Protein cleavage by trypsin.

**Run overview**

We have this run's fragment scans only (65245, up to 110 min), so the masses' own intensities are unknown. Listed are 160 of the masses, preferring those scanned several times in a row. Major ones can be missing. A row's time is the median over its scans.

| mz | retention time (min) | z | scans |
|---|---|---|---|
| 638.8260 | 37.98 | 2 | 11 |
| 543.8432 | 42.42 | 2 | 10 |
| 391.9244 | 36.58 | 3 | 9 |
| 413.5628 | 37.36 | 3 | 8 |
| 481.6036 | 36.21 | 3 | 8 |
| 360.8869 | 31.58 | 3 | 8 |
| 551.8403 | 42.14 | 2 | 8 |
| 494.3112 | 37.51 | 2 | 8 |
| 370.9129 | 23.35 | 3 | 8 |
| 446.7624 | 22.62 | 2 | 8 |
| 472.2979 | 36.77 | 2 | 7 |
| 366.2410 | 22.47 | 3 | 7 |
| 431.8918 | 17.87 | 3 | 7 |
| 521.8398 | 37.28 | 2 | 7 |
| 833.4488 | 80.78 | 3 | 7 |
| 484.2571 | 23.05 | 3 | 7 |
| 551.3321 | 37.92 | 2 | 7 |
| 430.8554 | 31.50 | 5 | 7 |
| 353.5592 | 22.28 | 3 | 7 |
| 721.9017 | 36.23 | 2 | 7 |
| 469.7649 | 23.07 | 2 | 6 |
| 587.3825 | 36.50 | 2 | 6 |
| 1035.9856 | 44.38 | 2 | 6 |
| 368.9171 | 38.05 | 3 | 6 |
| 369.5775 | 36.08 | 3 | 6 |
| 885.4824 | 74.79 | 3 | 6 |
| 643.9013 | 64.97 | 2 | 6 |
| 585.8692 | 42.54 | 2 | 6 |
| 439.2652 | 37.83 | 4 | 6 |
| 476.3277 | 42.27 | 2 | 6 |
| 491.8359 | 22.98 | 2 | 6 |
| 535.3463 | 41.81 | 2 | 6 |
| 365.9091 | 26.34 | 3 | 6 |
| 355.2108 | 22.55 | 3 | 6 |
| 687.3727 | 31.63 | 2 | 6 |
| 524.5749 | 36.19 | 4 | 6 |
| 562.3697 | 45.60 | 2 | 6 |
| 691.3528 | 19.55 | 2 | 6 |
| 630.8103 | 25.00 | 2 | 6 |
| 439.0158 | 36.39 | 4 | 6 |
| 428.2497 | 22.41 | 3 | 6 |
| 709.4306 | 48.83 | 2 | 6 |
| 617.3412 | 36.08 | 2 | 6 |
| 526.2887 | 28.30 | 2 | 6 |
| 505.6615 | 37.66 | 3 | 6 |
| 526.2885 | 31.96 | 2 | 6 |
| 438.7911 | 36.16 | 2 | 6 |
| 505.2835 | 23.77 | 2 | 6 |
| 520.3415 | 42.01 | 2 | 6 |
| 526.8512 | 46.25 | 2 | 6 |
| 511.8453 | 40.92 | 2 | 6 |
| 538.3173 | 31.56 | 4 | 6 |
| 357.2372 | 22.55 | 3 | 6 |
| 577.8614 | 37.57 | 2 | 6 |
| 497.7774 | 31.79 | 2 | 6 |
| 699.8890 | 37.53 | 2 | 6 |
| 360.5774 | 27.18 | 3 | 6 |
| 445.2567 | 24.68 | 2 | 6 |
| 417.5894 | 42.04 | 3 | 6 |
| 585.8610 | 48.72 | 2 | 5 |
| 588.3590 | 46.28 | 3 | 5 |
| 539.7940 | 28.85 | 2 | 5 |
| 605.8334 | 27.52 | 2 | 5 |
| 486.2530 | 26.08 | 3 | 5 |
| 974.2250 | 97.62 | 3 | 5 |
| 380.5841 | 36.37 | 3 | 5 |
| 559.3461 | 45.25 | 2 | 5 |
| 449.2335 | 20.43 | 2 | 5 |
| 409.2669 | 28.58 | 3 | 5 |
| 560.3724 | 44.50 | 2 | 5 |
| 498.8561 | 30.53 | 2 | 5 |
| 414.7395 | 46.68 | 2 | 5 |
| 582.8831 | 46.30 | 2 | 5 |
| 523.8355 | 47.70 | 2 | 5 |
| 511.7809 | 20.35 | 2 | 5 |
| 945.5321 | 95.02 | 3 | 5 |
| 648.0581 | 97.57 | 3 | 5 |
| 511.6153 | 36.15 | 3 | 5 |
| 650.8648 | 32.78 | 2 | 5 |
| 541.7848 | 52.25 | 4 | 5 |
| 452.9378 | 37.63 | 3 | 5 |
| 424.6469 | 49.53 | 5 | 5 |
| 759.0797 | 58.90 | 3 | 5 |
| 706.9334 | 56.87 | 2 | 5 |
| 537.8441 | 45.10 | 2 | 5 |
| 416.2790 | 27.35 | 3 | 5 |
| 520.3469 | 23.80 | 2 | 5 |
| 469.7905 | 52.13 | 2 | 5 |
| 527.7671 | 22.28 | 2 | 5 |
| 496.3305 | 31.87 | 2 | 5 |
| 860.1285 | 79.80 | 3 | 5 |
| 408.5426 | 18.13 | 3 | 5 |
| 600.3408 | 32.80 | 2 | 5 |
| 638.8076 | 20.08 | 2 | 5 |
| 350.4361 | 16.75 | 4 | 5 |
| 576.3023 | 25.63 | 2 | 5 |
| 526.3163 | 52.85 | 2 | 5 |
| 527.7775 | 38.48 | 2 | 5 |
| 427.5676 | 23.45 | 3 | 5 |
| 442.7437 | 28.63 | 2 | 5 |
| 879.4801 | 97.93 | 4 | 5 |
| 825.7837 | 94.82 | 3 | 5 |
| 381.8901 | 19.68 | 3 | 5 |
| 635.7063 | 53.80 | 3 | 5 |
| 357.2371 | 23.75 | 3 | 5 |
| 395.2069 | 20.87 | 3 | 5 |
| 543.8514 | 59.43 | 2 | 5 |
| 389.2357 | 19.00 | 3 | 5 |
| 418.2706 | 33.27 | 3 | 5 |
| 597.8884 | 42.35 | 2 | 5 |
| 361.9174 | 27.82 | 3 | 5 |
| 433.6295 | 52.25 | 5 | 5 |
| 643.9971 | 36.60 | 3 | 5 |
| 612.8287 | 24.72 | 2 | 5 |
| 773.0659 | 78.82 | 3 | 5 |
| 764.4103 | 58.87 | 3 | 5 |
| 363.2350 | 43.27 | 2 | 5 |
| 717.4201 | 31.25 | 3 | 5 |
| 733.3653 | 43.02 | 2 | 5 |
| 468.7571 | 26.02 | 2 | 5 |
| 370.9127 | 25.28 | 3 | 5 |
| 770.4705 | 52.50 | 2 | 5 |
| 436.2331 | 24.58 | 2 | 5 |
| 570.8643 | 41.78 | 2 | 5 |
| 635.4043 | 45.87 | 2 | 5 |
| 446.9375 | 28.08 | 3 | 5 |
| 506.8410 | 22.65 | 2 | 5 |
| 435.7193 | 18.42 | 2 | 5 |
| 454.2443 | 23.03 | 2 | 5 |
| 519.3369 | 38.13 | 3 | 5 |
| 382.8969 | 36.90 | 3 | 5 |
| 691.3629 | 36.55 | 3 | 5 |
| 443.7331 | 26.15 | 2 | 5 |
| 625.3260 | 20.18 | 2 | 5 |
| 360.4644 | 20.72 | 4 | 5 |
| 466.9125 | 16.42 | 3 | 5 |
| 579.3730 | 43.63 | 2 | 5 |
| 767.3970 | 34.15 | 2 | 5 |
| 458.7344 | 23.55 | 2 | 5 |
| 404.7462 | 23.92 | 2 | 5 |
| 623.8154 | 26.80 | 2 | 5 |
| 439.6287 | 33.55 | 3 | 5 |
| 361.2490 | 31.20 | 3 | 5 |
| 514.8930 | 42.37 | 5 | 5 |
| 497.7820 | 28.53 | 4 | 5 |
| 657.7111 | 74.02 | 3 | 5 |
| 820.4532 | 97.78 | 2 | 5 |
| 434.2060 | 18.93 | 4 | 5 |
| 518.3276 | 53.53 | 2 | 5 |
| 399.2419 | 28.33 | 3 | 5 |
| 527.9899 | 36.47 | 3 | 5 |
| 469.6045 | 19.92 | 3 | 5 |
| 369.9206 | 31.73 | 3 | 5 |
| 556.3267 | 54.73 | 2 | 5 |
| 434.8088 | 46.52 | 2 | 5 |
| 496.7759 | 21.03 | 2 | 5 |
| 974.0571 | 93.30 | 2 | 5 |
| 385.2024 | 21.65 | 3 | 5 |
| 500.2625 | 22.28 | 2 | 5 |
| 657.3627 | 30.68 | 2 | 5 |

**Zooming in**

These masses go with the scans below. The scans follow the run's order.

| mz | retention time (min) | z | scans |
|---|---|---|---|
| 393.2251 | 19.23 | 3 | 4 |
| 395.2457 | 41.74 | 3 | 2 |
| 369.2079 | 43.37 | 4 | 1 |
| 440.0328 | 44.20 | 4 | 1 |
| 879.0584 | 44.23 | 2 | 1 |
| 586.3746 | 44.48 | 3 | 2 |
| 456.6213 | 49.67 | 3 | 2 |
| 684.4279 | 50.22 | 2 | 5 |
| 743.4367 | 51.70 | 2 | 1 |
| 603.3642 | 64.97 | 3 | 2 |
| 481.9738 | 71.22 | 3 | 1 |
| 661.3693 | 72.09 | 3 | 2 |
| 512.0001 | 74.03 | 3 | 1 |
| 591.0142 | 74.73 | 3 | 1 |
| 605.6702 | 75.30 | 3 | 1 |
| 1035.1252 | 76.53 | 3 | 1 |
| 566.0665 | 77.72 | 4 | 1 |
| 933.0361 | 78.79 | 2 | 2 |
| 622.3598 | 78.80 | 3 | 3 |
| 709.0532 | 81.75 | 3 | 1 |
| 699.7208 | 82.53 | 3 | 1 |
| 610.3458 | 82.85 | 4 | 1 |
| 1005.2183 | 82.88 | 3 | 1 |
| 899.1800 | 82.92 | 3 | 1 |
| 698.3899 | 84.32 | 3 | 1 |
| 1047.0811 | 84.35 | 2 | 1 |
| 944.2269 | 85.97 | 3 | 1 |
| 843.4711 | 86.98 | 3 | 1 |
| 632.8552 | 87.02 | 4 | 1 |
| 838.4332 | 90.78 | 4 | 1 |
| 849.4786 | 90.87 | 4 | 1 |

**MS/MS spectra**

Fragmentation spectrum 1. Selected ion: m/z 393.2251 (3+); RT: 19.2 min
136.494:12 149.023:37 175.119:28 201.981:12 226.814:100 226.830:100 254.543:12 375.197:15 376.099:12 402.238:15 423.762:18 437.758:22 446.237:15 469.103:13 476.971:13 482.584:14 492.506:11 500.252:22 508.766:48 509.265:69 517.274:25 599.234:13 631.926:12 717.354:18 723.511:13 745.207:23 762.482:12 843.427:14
Identified fragments: 175.12 y1, 375.20 y3, 402.24 b5²⁺, 437.76 b6²⁺, 446.24 y4, 500.25 y5-NH3, 517.27 y5, 717.35 y7
Leading candidate: [+304.2071]-RAEAAAER
Probability: 99%

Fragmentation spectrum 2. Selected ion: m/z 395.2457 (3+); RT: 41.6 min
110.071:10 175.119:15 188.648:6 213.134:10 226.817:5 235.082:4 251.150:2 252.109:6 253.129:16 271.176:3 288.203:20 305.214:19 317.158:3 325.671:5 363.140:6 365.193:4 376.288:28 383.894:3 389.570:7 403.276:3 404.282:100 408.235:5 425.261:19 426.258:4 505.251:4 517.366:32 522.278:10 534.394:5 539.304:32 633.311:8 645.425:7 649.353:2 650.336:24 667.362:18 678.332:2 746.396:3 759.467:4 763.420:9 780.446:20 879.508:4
Identified fragments: 110.07 immonium H, 175.12 y1, 213.13 y3²⁺, 251.15 internal HL, 252.11 internal NH, 271.18 y2-NH3, 288.20 y2, 305.21 whole tag, 325.67 y5-NH3²⁺, 365.19 internal NHL, 376.29 a1, 389.57 precursor-NH3³⁺, 404.28 b1, 408.24 y3-NH3, 425.26 y3, 517.37 b2, 522.28 y4-NH3, 539.30 y4, 645.43 b3, 650.34 y5-NH3, 667.36 y5, 759.47 b4, 763.42 y6-NH3, 780.45 y6, 879.51 b5-NH3
Leading candidate: [+304.2071]-VLQNHLR
Probability: 99%

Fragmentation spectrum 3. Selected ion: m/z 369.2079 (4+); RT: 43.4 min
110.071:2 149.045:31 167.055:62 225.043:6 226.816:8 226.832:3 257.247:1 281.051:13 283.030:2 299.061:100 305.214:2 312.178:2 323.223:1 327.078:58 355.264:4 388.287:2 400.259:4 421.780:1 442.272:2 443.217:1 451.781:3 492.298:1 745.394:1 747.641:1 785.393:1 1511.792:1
Identified fragments: 110.07 immonium H, 305.21 whole tag, 312.18 y2, 323.22 b3²⁺, 400.26 b5²⁺, 443.22 y3
Leading candidate: [+304.2071]-LRAPGMTMHR
Probability: 90%

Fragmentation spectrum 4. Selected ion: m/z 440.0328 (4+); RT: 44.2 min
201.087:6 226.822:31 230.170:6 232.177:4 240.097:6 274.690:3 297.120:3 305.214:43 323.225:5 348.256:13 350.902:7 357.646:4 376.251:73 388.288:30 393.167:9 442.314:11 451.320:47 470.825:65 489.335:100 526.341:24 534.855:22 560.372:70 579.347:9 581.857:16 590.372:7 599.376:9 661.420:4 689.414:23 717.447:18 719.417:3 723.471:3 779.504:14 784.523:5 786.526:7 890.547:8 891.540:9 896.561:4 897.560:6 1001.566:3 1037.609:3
Identified fragments: 201.09 internal AE, 305.21 whole tag, 348.26 a1, 376.25 b1, 442.31 y2²⁺, 451.32 y1, 470.83 y3²⁺, 489.34 b2, 526.34 y4-NH3²⁺, 534.86 y4²⁺, 560.37 b3, 590.37 y5-H2O²⁺, 599.38 y5²⁺, 661.42 a4, 689.41 b4
Leading candidate: [+304.2071]-ALAEQGK[+304.2071]K[+304.2071]
Probability: 99%

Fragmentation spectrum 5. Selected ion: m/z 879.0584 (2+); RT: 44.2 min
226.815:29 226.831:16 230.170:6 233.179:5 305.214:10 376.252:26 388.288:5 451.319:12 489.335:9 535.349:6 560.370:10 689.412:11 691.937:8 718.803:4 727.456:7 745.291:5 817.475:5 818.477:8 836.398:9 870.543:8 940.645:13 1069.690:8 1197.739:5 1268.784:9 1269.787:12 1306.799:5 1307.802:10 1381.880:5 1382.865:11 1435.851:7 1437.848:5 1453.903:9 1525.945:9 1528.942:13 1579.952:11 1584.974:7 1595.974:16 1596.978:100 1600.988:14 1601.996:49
The same neutral mass as scan 4, at another charge and at about the same time. Shared peaks include scan 4's b1, b2, b3, b4 and y1.
Identified fragments: 305.21 whole tag, 376.25 b1, 451.32 y1, 489.34 b2, 560.37 b3, 689.41 b4, 817.48 b5, 870.54 precursor-NH3²⁺, 940.65 y3, 1197.74 y5, 1268.78 y6, 1269.79 y6 13C, 1306.80 b7, 1381.88 y7
Leading candidate: [+304.2071]-ALAEQGK[+304.2071]K[+304.2071]
Probability: 99%

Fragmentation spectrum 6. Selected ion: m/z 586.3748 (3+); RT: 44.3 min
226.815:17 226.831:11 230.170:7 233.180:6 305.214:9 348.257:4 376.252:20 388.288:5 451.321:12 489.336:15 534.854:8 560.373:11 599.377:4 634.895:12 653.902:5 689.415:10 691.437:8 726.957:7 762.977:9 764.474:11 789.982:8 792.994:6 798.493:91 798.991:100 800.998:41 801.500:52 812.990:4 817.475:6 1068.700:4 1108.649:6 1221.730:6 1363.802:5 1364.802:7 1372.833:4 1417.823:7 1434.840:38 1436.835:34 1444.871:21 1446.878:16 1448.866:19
Same neutral mass as scan 5, in a different charge state and at about the same time. Shared peaks include that scan's b1, b2, b3, b4, b5 and y1.
Identified fragments: 305.21 whole tag, 348.26 a1, 376.25 b1, 451.32 y1, 489.34 b2, 534.85 y4²⁺, 560.37 b3, 599.38 y5²⁺, 634.90 y6²⁺, 653.90 b7²⁺, 689.42 b4, 691.44 y7²⁺, 817.48 b5, 1068.70 y4
Leading candidate: [+304.2071]-ALAEQGK[+304.2071]K[+304.2071]
Probability: 99%

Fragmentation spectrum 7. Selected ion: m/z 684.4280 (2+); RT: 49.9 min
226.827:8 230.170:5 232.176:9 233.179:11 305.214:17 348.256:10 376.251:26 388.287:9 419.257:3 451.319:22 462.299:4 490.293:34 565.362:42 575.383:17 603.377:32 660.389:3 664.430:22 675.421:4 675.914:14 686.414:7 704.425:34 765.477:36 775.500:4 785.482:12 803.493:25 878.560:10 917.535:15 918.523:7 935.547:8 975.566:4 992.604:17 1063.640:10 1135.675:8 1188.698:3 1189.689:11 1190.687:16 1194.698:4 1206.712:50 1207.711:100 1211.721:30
Identified fragments: 305.21 whole tag, 348.26 a1, 376.25 b1, 451.32 y1, 462.30 a2, 490.29 b2, 565.36 y2, 575.38 a3, 603.38 b3, 664.43 y3, 675.42 precursor-H2O²⁺, 675.91 precursor-NH3²⁺, 686.41 b4-H2O, 704.43 b4, 765.48 y4, 775.50 a5, 785.48 b5-H2O, 803.49 b5, 878.56 y5, 917.54 b6, 992.60 y6
Leading candidate: [+304.2071]-ANITVNK[+304.2071]
Probability: 99%

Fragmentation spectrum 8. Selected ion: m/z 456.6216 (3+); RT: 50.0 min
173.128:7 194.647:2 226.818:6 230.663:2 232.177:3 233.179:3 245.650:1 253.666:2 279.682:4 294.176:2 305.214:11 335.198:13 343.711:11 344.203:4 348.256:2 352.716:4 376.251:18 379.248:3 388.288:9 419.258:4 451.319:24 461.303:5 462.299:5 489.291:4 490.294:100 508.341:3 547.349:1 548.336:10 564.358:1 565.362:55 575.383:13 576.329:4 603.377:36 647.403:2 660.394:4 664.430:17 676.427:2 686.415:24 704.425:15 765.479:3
The same neutral mass as scan 7, at another charge and at about the same time. The peaks in common include scan 7's b1, b2, b3, b4, y1, y2, y3 and y4.
Identified fragments: 305.21 whole tag, 348.26 a1, 376.25 b1, 451.32 y1, 462.30 a2, 490.29 b2, 547.35 y2-H2O, 548.34 y2-NH3, 565.36 y2, 575.38 a3, 603.38 b3, 647.40 y3-NH3, 664.43 y3, 676.43 a4, 686.42 b4-H2O, 704.43 b4, 765.48 y4
Leading candidate: [+304.2071]-ANITVNK[+304.2071]
Probability: 99%

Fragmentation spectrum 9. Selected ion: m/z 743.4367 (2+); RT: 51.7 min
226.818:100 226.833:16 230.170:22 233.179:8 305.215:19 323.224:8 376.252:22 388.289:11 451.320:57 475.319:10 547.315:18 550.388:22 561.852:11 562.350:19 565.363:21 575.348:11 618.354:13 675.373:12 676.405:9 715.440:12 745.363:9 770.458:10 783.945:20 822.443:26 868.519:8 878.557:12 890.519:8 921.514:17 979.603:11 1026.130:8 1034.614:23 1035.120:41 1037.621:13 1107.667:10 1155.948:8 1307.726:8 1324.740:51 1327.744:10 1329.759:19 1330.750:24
Identified fragments: 305.22 whole tag, 451.32 y1, 547.32 b4, 565.36 y2, 618.35 b5, 675.37 b6, 822.44 b7, 868.52 y5, 921.51 b8
Leading candidate: [+304.2071]-GGGAAGFVNK[+304.2071]
Probability: 99%

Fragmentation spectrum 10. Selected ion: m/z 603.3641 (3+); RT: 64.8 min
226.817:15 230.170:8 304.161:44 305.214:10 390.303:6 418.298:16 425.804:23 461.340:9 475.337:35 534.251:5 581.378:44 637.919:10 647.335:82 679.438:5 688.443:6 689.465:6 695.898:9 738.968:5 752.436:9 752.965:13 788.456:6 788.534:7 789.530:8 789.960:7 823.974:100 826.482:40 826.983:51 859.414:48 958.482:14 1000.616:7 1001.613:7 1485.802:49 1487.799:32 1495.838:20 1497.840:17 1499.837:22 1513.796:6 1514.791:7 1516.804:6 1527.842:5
Identified fragments: 304.16 y2, 305.21 whole tag, 390.30 a1, 418.30 b1, 425.80 b2²⁺, 475.34 b3²⁺, 534.25 y4, 581.38 b5²⁺, 637.92 b6²⁺, 647.34 y5, 679.44 b7-H2O²⁺, 688.44 b7²⁺, 695.90 y9²⁺, 752.97 b8²⁺, 859.41 y7, 958.48 y8
Leading candidate: [+304.2071]-LK[+304.2071]VPDLTEER
Probability: 99%

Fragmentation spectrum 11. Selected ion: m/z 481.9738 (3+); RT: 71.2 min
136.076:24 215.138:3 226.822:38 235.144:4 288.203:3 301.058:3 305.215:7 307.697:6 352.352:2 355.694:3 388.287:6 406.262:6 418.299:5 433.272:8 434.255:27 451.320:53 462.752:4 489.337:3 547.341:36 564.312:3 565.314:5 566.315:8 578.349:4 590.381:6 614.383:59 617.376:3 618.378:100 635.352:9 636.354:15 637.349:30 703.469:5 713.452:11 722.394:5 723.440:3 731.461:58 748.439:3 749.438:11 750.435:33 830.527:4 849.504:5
Identified fragments: 136.08 immonium Y, 305.22 whole tag, 307.70 y2²⁺, 406.26 a1, 434.26 b1, 451.32 y1, 547.34 b2, 590.38 a3, 614.38 y2, 618.38 b3, 703.47 a4, 713.45 y3, 731.46 b4, 830.53 b5
Leading candidate: [+304.2071]-EIALVYK[+304.2071]
Probability: 99%

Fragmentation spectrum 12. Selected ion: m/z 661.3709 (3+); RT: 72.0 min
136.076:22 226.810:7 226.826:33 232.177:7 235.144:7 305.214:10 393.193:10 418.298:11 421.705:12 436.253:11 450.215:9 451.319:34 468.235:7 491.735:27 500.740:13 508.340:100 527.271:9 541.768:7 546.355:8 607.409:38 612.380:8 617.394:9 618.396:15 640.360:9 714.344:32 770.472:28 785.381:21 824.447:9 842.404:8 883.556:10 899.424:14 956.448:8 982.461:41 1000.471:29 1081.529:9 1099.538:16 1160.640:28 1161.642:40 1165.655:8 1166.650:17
Identified fragments: 136.08 immonium Y, 305.21 whole tag, 436.25 b1, 451.32 y1, 508.34 y2, 607.41 y3, 714.34 b3, 770.47 y4, 785.38 b4, 842.40 b5, 883.56 y5, 899.42 b6, 982.46 b7-H2O, 1000.47 b7, 1081.53 b8-H2O, 1099.54 b8
Leading candidate: [+304.2071]-MYDAGGTVIYVGK[+304.2071]
Probability: 99%

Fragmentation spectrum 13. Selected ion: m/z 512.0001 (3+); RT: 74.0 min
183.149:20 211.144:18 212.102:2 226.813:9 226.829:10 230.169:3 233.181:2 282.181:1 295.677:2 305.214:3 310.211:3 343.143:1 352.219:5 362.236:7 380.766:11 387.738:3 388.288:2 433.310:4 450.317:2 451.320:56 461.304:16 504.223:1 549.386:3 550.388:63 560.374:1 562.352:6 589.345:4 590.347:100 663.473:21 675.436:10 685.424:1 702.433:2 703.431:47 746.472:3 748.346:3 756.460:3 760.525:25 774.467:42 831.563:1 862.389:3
Identified fragments: 183.15 internal PL-CO, 211.14 internal PL, 282.18 internal IAP, 305.21 whole tag, 310.21 internal PLV, 362.24 b1, 380.77 y4²⁺, 433.31 a2, 451.32 y1, 461.30 b2, 550.39 y2, 562.35 a3, 590.35 b3, 663.47 y3, 675.44 a4, 685.42 b4-H2O, 703.43 b4, 746.47 a5, 756.46 b5-H2O, 760.53 y4, 774.47 b5, 831.56 y5
Leading candidate: [+304.2071]-GVEIAPLVK[+304.2071]
Probability: 99%

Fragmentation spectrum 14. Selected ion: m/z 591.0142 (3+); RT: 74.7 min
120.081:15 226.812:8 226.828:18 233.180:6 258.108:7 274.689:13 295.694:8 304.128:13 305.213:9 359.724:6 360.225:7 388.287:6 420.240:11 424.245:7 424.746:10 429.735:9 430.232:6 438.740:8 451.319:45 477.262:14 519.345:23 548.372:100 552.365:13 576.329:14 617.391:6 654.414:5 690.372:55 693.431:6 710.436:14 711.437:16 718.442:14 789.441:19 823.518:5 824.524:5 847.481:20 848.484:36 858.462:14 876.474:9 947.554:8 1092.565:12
Identified fragments: 120.08 immonium F, 274.69 y2²⁺, 305.21 whole tag, 420.24 b1, 451.32 y1, 477.26 b2, 548.37 y2, 576.33 b3, 690.37 b4, 789.44 b5, 858.46 b6-H2O, 876.47 b6, 1092.57 b8-H2O
Leading candidate: [+304.2071]-N[+0.9840]GVNVSFSIPK[+304.2071]
Probability: 99%

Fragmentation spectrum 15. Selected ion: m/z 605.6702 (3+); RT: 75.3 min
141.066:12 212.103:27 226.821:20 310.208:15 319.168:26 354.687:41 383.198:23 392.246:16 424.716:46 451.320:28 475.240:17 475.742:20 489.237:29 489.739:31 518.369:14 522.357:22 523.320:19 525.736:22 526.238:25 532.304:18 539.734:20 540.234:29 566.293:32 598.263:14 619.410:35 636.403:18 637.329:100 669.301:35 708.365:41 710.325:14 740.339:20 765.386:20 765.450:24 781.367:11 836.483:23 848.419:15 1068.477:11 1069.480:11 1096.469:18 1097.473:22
Identified fragments: 310.21 y3²⁺, 451.32 y1, 522.36 y2, 523.32 b2, 619.41 y3, 636.40 b3, 765.45 b4, 836.48 b5
Leading candidate: [+304.2071]-AFLEAMNDPAK[+304.2071]
Probability: 99%

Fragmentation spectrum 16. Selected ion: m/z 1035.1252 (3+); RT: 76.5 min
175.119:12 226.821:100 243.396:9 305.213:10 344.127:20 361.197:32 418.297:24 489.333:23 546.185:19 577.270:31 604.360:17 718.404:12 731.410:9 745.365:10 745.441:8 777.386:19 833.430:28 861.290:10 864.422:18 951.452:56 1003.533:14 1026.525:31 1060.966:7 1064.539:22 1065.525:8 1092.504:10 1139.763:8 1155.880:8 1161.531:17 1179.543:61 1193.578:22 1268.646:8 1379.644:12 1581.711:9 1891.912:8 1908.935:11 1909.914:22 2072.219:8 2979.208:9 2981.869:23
Identified fragments: 175.12 y1, 305.21 whole tag, 344.13 internal PMD, 361.20 y2, 418.30 b1, 489.33 b2, 546.19 internal PMDSD, 577.27 y4, 604.36 b3, 718.40 b4, 777.39 y6, 833.43 b5, 864.42 y7, 951.45 y8, 1064.54 y9, 1092.50 b8, 1161.53 b9-H2O, 1179.54 b9, 1193.58 y10, 1379.64 y12, 1581.71 y14
Leading candidate: [+304.2071]-LADNDSDGSPMDSDGEELSSSISEWR
Probability: 99%

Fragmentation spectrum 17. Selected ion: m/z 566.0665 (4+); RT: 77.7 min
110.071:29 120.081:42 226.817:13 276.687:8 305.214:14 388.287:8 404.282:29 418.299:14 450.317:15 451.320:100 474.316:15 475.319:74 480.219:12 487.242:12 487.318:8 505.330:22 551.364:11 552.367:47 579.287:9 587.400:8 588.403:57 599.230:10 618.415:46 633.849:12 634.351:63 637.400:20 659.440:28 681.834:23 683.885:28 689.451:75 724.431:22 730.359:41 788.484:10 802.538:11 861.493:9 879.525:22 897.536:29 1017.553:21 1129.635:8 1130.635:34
Identified fragments: 110.07 immonium H, 305.21 whole tag, 418.30 b1, 451.32 y1, 487.24 y10³⁺, 487.32 b2-H2O, 505.33 b2, 599.23 internal PGEAED, 618.42 b3, 637.40 y2, 681.83 y9²⁺, 689.45 b4, 724.43 y3, 730.36 y10²⁺, 802.54 b5, 861.49 y4
Leading candidate: [+304.2071]-ISLALPGEAEDHSWK[+304.2071]
Probability: 99%
Looks chimeric with: [+304.2071]-VALAENDLHVPTFTK[+304.2071], charge 4, m/z 566.58; its peaks: 475.32 b2, 552.37 y2, 588.40 b3, 659.44 b4, 788.48 b5, 897.54 y5, 1017.55 b7, 1130.64 b8

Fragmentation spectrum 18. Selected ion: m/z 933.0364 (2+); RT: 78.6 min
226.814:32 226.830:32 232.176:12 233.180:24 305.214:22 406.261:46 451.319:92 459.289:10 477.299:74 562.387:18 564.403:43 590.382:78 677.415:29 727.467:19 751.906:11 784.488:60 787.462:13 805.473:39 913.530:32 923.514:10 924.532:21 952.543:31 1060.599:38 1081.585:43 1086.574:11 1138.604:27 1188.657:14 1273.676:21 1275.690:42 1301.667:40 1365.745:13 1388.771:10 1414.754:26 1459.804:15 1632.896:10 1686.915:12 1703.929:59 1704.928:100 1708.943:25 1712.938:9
Identified fragments: 305.21 whole tag, 406.26 b1, 451.32 y1, 459.29 b2-H2O, 477.30 b2, 562.39 a3, 564.40 y2, 590.38 b3, 677.42 b4, 727.47 y3, 784.49 y4, 787.46 b5-H2O, 805.47 b5, 913.53 y5, 952.54 b6, 1060.60 y6, 1081.59 b7, 1138.60 b8, 1188.66 y7, 1273.68 a9, 1275.69 y8, 1301.67 b9, 1388.77 y9, 1414.75 b10, 1459.80 y10
Leading candidate: [+304.2071]-TAISQFEGYIK[+304.2071]
Probability: 99%
Looks chimeric with: [+304.2071]-FEAISAYPIHGMEEAAGIK[+304.2071]R, charge 3, m/z 933.51; its peaks: 923.51 b6, 1086.57 b7, 1365.75 y10, 1712.94 y13

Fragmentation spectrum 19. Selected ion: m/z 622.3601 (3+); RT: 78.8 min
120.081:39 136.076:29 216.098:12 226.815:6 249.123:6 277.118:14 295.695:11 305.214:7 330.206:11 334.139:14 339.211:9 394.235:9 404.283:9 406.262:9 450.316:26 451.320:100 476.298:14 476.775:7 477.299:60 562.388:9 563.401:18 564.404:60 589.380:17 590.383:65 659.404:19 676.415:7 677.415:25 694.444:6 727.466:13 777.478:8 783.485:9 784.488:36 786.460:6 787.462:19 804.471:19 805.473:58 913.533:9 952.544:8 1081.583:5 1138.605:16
The same neutral mass as scan 18, in a different charge state and at about the same time. Shared peaks include scan 18's b6, b7, b8, y1, y2, y3, y4 and y5.
Identified fragments: 120.08 immonium F, 136.08 immonium Y, 216.10 internal SQ, 249.12 internal FE-CO, 277.12 internal FE, 305.21 whole tag, 334.14 internal FEG, 406.26 b1, 451.32 y1, 477.30 b2, 562.39 a3, 564.40 y2, 590.38 b3, 659.40 b4-H2O, 677.42 b4, 727.47 y3, 777.48 a5, 784.49 y4, 787.46 b5-H2O, 805.47 b5, 913.53 y5, 952.54 b6, 1081.58 b7, 1138.61 b8
Leading candidate: [+304.2071]-TAISQFEGYIK[+304.2071]
Probability: 99%

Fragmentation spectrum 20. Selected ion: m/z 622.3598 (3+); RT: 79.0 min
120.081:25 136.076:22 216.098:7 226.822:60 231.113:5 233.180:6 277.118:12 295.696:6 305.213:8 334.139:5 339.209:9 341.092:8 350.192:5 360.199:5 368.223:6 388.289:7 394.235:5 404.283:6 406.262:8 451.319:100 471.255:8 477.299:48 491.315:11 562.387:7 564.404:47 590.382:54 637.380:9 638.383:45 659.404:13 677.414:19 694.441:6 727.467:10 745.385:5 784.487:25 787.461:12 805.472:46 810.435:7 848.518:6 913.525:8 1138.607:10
The same neutral mass as scan 18, in a different charge state and at about the same time. Shared peaks include scan 18's b4, b5, b8, y1, y2, y3, y4 and y5.
Identified fragments: 120.08 immonium F, 136.08 immonium Y, 216.10 internal SQ, 277.12 internal FE, 305.21 whole tag, 334.14 internal FEG, 406.26 b1, 451.32 y1, 477.30 b2, 562.39 a3, 564.40 y2, 590.38 b3, 659.40 b4-H2O, 677.41 b4, 727.47 y3, 784.49 y4, 787.46 b5-H2O, 805.47 b5, 913.53 y5, 1138.61 b8
Leading candidate: [+304.2071]-TAISQFEGYIK[+304.2071]
Probability: 99%

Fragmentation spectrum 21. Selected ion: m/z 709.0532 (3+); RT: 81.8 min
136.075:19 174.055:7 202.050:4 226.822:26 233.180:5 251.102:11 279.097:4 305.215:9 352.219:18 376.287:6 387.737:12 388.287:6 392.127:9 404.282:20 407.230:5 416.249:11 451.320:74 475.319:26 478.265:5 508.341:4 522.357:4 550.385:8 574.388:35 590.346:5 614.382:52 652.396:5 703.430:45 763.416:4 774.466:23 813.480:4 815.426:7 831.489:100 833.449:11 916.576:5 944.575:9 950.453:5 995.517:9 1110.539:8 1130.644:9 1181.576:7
Identified fragments: 136.08 immonium Y, 251.10 internal DY-CO, 279.10 internal DY, 305.22 whole tag, 376.29 a1, 404.28 b1, 451.32 y1, 475.32 b2, 574.39 b3, 614.38 y2, 703.43 b4, 774.47 b5, 813.48 b6-H2O, 815.43 y3-NH3, 831.49 b6, 916.58 a7, 944.58 b7, 995.52 y4, 1110.54 y5, 1130.64 b9, 1181.58 y6
Leading candidate: [+304.2071]-VAVEAGIADYW[+31.9898]YK[+304.2071]
Probability: 90%

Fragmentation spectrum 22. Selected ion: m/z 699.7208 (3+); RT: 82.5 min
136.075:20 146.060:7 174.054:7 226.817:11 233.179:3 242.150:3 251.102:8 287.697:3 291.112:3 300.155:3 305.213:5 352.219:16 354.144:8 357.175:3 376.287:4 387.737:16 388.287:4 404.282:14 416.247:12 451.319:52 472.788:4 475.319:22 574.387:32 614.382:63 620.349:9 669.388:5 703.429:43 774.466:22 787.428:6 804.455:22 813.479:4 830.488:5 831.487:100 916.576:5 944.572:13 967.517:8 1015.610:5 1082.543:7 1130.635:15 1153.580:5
Compared with scan 21, this peptide measures about 28.00 Da lighter. The peaks in common include that scan's b3, b4, b5, b6, b7, b9, y1 and y2. Moved by the same mass: that scan's y4 to 967.52, y5 to 1082.54, y6 to 1153.58.
Identified fragments: 136.08 immonium Y, 242.15 internal AGI, 300.16 internal AVE, 305.21 whole tag, 354.14 internal YW[+3.9949], 357.18 internal VEAG, 376.29 a1, 404.28 b1, 451.32 y1, 475.32 b2, 574.39 b3, 614.38 y2, 703.43 b4, 774.47 b5, 787.43 y3-NH3, 804.46 y3, 813.48 b6-H2O, 831.49 b6, 916.58 a7, 944.57 b7, 967.52 y4, 1015.61 b8, 1082.54 y5, 1130.64 b9, 1153.58 y6
Leading candidate: [+304.2071]-VAVEAGIADYW[+3.9949]YK[+304.2071]
Probability: 90%

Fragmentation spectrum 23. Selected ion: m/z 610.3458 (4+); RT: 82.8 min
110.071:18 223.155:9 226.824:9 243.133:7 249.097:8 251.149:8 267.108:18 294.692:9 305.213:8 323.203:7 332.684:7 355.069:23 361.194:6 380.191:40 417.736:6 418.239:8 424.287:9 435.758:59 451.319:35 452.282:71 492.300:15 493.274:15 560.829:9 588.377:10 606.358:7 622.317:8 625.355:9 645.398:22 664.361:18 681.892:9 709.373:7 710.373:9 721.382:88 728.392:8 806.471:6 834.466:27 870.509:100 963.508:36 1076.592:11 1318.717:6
Identified fragments: 110.07 immonium H, 223.16 internal HI-CO, 243.13 internal LE, 249.10 internal EH-H2O, 251.15 internal HI, 267.11 internal EH, 294.69 y2²⁺, 305.21 whole tag, 323.20 y3²⁺, 380.19 internal IEH, 424.29 a1, 435.76 y5²⁺, 451.32 y1, 452.28 b1, 492.30 y6²⁺, 493.27 internal LIEH, 560.83 y7²⁺, 588.38 y2, 625.36 y8²⁺, 645.40 y3, 664.36 b3, 681.89 y9²⁺, 721.38 b4, 728.39 b10²⁺, 806.47 a5, 834.47 b5, 870.51 y5, 963.51 b6, 1076.59 b7, 1318.72 b9
Leading candidate: [+304.2071]-FPDGLELIEHIPQGHK[+304.2071]
Probability: 99%

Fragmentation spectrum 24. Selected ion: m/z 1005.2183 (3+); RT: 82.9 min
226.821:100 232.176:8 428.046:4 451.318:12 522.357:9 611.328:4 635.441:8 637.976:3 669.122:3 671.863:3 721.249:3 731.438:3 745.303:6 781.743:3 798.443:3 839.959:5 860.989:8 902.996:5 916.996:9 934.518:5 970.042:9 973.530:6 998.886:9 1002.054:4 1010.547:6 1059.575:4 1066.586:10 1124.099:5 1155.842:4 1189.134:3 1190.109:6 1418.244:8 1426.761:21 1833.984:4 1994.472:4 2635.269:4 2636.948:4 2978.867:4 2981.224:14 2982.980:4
Identified fragments: 451.32 y1, 522.36 y2, 635.44 y3, 839.96 b13-NH3²⁺, 917.00 b14²⁺, 973.53 b15²⁺, 998.89 precursor-NH3³⁺, 1002.05 b16²⁺, 1010.55 b7, 1066.59 y7
Leading candidate: [+304.2071]-SGISFVDRSEVLTHIGNEMLAK[+304.2071] with an M+2 precursor
Probability: 85%

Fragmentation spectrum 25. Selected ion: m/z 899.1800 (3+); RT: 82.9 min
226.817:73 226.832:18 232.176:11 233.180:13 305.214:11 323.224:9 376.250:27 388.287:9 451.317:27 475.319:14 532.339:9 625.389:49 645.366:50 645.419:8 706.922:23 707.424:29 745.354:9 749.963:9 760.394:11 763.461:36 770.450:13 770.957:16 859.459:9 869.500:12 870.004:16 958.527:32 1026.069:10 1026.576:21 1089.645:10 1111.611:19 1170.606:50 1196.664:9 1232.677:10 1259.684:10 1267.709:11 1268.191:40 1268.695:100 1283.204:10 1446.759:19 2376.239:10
Identified fragments: 305.21 whole tag, 376.25 b1, 475.32 b2, 532.34 b3, 625.39 b7²⁺, 645.37 y7, 645.42 b4, 706.92 b8²⁺, 707.42 b8²⁺ 13C, 760.39 y8, 763.46 b9²⁺, 859.46 y9, 869.50 b11²⁺, 870.00 b11²⁺ 13C, 958.53 y10, 1170.61 y12, 1446.76 y14
Leading candidate: [+304.2071]-AVGIK[+304.2071]GDYLPDVVDATAGLGR
Probability: 99%

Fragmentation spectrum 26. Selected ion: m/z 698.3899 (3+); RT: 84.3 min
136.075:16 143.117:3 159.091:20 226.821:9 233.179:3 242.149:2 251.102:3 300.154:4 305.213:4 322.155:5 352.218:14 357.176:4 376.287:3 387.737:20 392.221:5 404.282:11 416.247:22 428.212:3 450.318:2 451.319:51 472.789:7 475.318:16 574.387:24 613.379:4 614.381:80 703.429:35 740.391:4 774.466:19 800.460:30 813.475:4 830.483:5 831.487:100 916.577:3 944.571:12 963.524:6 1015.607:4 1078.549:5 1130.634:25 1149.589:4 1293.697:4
Relative to scan 22, the neutral mass is about 3.99 Da lighter. The peaks in common include that scan's b4, b5, b6, b7, b8, b9, y1 and y2. Shifted by that mass: that scan's y3 to 800.46, y4 to 963.52, y5 to 1078.55, y6 to 1149.59.
Identified fragments: 136.08 immonium Y, 159.09 immonium W, 242.15 internal AGI, 300.15 internal AVE, 305.21 whole tag, 357.18 internal VEAG, 376.29 a1, 392.22 y3-NH3²⁺, 404.28 b1, 451.32 y1, 475.32 b2, 574.39 b3, 614.38 y2, 703.43 b4, 774.47 b5, 800.46 y3, 813.48 b6-H2O, 831.49 b6, 916.58 a7, 944.57 b7, 963.52 y4, 1015.61 b8, 1078.55 y5, 1130.63 b9, 1149.59 y6, 1293.70 b10
Leading candidate: [+304.2071]-VAVEAGIADYWYK[+304.2071]
Probability: 99%

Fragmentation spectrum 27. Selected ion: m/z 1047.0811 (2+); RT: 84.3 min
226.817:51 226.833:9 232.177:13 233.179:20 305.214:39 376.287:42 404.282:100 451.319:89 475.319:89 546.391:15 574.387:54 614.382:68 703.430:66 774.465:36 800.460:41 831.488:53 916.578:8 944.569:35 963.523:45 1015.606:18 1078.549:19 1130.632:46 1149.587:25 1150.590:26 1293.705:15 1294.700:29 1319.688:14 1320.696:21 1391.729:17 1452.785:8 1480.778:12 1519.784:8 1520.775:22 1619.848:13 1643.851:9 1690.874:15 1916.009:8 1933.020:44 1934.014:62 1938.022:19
Same neutral mass as scan 26, at another charge and at about the same time. Recurring here: scan 26's b9, b10, y1, y2, y3, y4, y5 and y6.
Identified fragments: 305.21 whole tag, 376.29 a1, 404.28 b1, 451.32 y1, 475.32 b2, 546.39 a3, 574.39 b3, 614.38 y2, 703.43 b4, 774.47 b5, 800.46 y3, 831.49 b6, 916.58 a7, 944.57 b7, 963.52 y4, 1015.61 b8, 1078.55 y5, 1130.63 b9, 1149.59 y6, 1150.59 y6 13C, 1293.71 b10, 1319.69 y8, 1320.70 y8 13C, 1519.78 y10
Leading candidate: [+304.2071]-VAVEAGIADYWYK[+304.2071]
Probability: 99%

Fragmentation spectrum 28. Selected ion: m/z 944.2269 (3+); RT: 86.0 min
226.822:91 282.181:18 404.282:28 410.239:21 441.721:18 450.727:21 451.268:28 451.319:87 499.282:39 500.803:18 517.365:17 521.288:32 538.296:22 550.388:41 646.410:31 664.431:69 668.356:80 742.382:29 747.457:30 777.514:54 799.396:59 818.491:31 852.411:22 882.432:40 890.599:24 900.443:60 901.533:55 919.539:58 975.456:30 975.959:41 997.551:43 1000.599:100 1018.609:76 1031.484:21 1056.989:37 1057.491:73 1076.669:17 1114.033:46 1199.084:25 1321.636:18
Identified fragments: 282.18 internal PLA, 404.28 b1, 410.24 internal PLAQ, 451.32 y1, 517.37 b2, 538.30 internal PLAQQ, 550.39 y2, 646.41 b3, 664.43 y3, 747.46 b4, 777.51 y4, 818.49 b5, 890.60 y5, 901.53 b6-H2O, 919.54 b6, 1000.60 b7-H2O, 1018.61 b7, 1076.67 y7
Leading candidate: [+304.2071]-VIETATVPLAQQQADALLNVK[+304.2071]
Probability: 90%

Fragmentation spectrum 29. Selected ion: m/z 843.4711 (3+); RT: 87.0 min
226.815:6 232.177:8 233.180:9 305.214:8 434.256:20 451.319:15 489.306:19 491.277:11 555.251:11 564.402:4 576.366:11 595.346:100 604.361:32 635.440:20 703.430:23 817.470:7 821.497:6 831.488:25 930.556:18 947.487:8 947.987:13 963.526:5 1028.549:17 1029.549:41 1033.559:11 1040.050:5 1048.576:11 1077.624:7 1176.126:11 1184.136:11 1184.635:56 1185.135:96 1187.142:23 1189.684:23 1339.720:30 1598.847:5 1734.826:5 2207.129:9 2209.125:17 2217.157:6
Identified fragments: 305.21 whole tag, 434.26 b1, 451.32 y1, 489.31 y6²⁺, 491.28 b2, 555.25 internal PDRAD, 564.40 y2, 576.37 a3, 595.35 y8²⁺, 604.36 b3, 635.44 y3, 703.43 b4, 821.50 y5, 831.49 b5, 930.56 b6, 947.49 b14²⁺, 947.99 b14²⁺ 13C, 1077.62 b7, 1189.68 y8, 1339.72 b9, 1598.85 y11
Leading candidate: [+304.2071]-EGIVQVFFDPDRADALK[+304.2071]
Probability: 99%

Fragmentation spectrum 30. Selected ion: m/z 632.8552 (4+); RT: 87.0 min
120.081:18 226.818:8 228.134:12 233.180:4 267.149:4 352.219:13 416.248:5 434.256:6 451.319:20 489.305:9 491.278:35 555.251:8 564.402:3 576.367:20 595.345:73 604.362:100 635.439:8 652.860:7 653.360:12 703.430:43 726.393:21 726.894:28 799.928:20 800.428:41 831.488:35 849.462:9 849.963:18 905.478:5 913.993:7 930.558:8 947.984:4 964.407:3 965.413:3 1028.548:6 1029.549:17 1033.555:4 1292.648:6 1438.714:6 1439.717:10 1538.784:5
The same neutral mass as scan 29, in a different charge state and at about the same time. Shared peaks include that scan's b4, b5, b6, y1, y2, y3, y6²⁺ and y8²⁺.
Identified fragments: 120.08 immonium F, 228.13 internal VQ, 434.26 b1, 451.32 y1, 489.31 y6²⁺, 491.28 b2, 555.25 internal PDRAD, 564.40 y2, 576.37 a3, 595.35 y8²⁺, 604.36 b3, 635.44 y3, 652.86 y9²⁺, 703.43 b4, 726.39 y10²⁺, 726.89 y10²⁺ 13C, 799.93 y11²⁺, 831.49 b5, 849.46 y12²⁺, 930.56 b6
Leading candidate: [+304.2071]-EGIVQVFFDPDRADALK[+304.2071]
Probability: 99%

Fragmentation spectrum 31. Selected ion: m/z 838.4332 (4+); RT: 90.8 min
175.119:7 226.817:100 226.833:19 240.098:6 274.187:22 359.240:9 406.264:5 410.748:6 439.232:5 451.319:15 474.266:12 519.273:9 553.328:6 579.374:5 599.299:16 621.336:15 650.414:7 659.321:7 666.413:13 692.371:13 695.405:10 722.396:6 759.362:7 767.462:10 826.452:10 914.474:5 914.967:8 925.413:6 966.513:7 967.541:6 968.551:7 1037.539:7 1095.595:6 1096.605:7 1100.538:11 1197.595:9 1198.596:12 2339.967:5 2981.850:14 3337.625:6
Identified fragments: 175.12 y1, 274.19 y2, 406.26 b1, 553.33 b2, 599.30 y11²⁺, 666.41 b3, 759.36 y7, 767.46 b4, 967.54 b6, 968.55 b6 13C, 1095.60 b7, 1096.61 b7 13C, 1100.54 y10, 1197.60 y11, 1198.60 y11 13C
Leading candidate: [+304.2071]-TFLTAEQFQQAQEILTPPLMTPDGDVR
Probability: 90%

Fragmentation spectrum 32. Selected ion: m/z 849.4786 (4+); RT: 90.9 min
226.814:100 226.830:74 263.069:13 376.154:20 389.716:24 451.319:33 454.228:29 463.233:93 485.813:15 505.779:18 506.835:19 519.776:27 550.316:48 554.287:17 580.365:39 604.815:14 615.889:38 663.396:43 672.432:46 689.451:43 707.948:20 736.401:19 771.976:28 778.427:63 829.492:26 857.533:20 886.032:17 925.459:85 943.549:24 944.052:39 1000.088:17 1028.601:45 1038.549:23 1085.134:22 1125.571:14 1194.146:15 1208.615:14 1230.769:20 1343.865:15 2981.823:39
Identified fragments: 263.07 internal DM[+15.9949], 376.15 internal IDM[+15.9949], 451.32 y1, 506.84 y3²⁺, 550.32 b3, 580.37 y4²⁺, 615.89 y5²⁺, 663.40 b4, 672.43 y6²⁺, 707.95 y7²⁺, 771.98 y8²⁺, 778.43 b5, 829.49 y9²⁺, 886.03 y10²⁺, 925.46 b6, 943.55 y11²⁺, 944.05 y11²⁺ 13C, 1000.09 y12²⁺, 1028.60 y13²⁺, 1038.55 b7, 1085.13 y14²⁺, 1125.57 b8, 1208.62 b9-H2O, 1230.77 y5, 1343.87 y6
Leading candidate: [+304.2071]-SGTIDM[+15.9949]ISTLGLDLDQALAFEK[+304.2071]K[+304.2071]
Probability: 99%

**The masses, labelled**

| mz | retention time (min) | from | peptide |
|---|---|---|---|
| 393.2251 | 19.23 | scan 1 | [+304.2071]-RAEAAAER |
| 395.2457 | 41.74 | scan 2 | [+304.2071]-VLQNHLR |
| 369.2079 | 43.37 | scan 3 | [+304.2071]-LRAPGMTMHR |
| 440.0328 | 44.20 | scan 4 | [+304.2071]-ALAEQGK[+304.2071]K[+304.2071] |
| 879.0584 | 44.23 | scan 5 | [+304.2071]-ALAEQGK[+304.2071]K[+304.2071] |
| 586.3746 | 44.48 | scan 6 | [+304.2071]-ALAEQGK[+304.2071]K[+304.2071] |
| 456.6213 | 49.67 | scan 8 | [+304.2071]-ANITVNK[+304.2071] |
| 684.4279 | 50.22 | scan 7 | [+304.2071]-ANITVNK[+304.2071] |
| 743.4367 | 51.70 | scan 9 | [+304.2071]-GGGAAGFVNK[+304.2071] |
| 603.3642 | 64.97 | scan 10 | [+304.2071]-LK[+304.2071]VPDLTEER |
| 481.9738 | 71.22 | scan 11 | [+304.2071]-EIALVYK[+304.2071] |
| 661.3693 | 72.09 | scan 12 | [+304.2071]-MYDAGGTVIYVGK[+304.2071] |
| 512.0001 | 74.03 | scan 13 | [+304.2071]-GVEIAPLVK[+304.2071] |
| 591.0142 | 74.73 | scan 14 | [+304.2071]-N[+0.9840]GVNVSFSIPK[+304.2071] |
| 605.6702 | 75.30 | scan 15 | [+304.2071]-AFLEAMNDPAK[+304.2071] |
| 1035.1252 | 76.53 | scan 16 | [+304.2071]-LADNDSDGSPMDSDGEELSSSISEWR |
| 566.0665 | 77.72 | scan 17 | [+304.2071]-ISLALPGEAEDHSWK[+304.2071] |
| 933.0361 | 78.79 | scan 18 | [+304.2071]-TAISQFEGYIK[+304.2071] |
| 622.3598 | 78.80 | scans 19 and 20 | [+304.2071]-TAISQFEGYIK[+304.2071] |
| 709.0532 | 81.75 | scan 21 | [+304.2071]-VAVEAGIADYW[+31.9898]YK[+304.2071] |
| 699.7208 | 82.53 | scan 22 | [+304.2071]-VAVEAGIADYW[+3.9949]YK[+304.2071] |
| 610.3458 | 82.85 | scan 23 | [+304.2071]-FPDGLELIEHIPQGHK[+304.2071] |
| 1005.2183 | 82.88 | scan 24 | [+304.2071]-SGISFVDRSEVLTHIGNEMLAK[+304.2071] with an M+2 precursor |
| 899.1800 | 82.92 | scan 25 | [+304.2071]-AVGIK[+304.2071]GDYLPDVVDATAGLGR |
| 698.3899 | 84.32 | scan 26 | [+304.2071]-VAVEAGIADYWYK[+304.2071] |
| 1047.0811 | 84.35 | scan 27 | [+304.2071]-VAVEAGIADYWYK[+304.2071] |
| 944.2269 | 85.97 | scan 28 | [+304.2071]-VIETATVPLAQQQADALLNVK[+304.2071] |
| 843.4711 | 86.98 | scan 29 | [+304.2071]-EGIVQVFFDPDRADALK[+304.2071] |
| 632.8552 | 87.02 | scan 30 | [+304.2071]-EGIVQVFFDPDRADALK[+304.2071] |
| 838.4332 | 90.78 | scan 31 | [+304.2071]-TFLTAEQFQQAQEILTPPLMTPDGDVR |
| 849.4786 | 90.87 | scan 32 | [+304.2071]-SGTIDM[+15.9949]ISTLGLDLDQALAFEK[+304.2071]K[+304.2071] |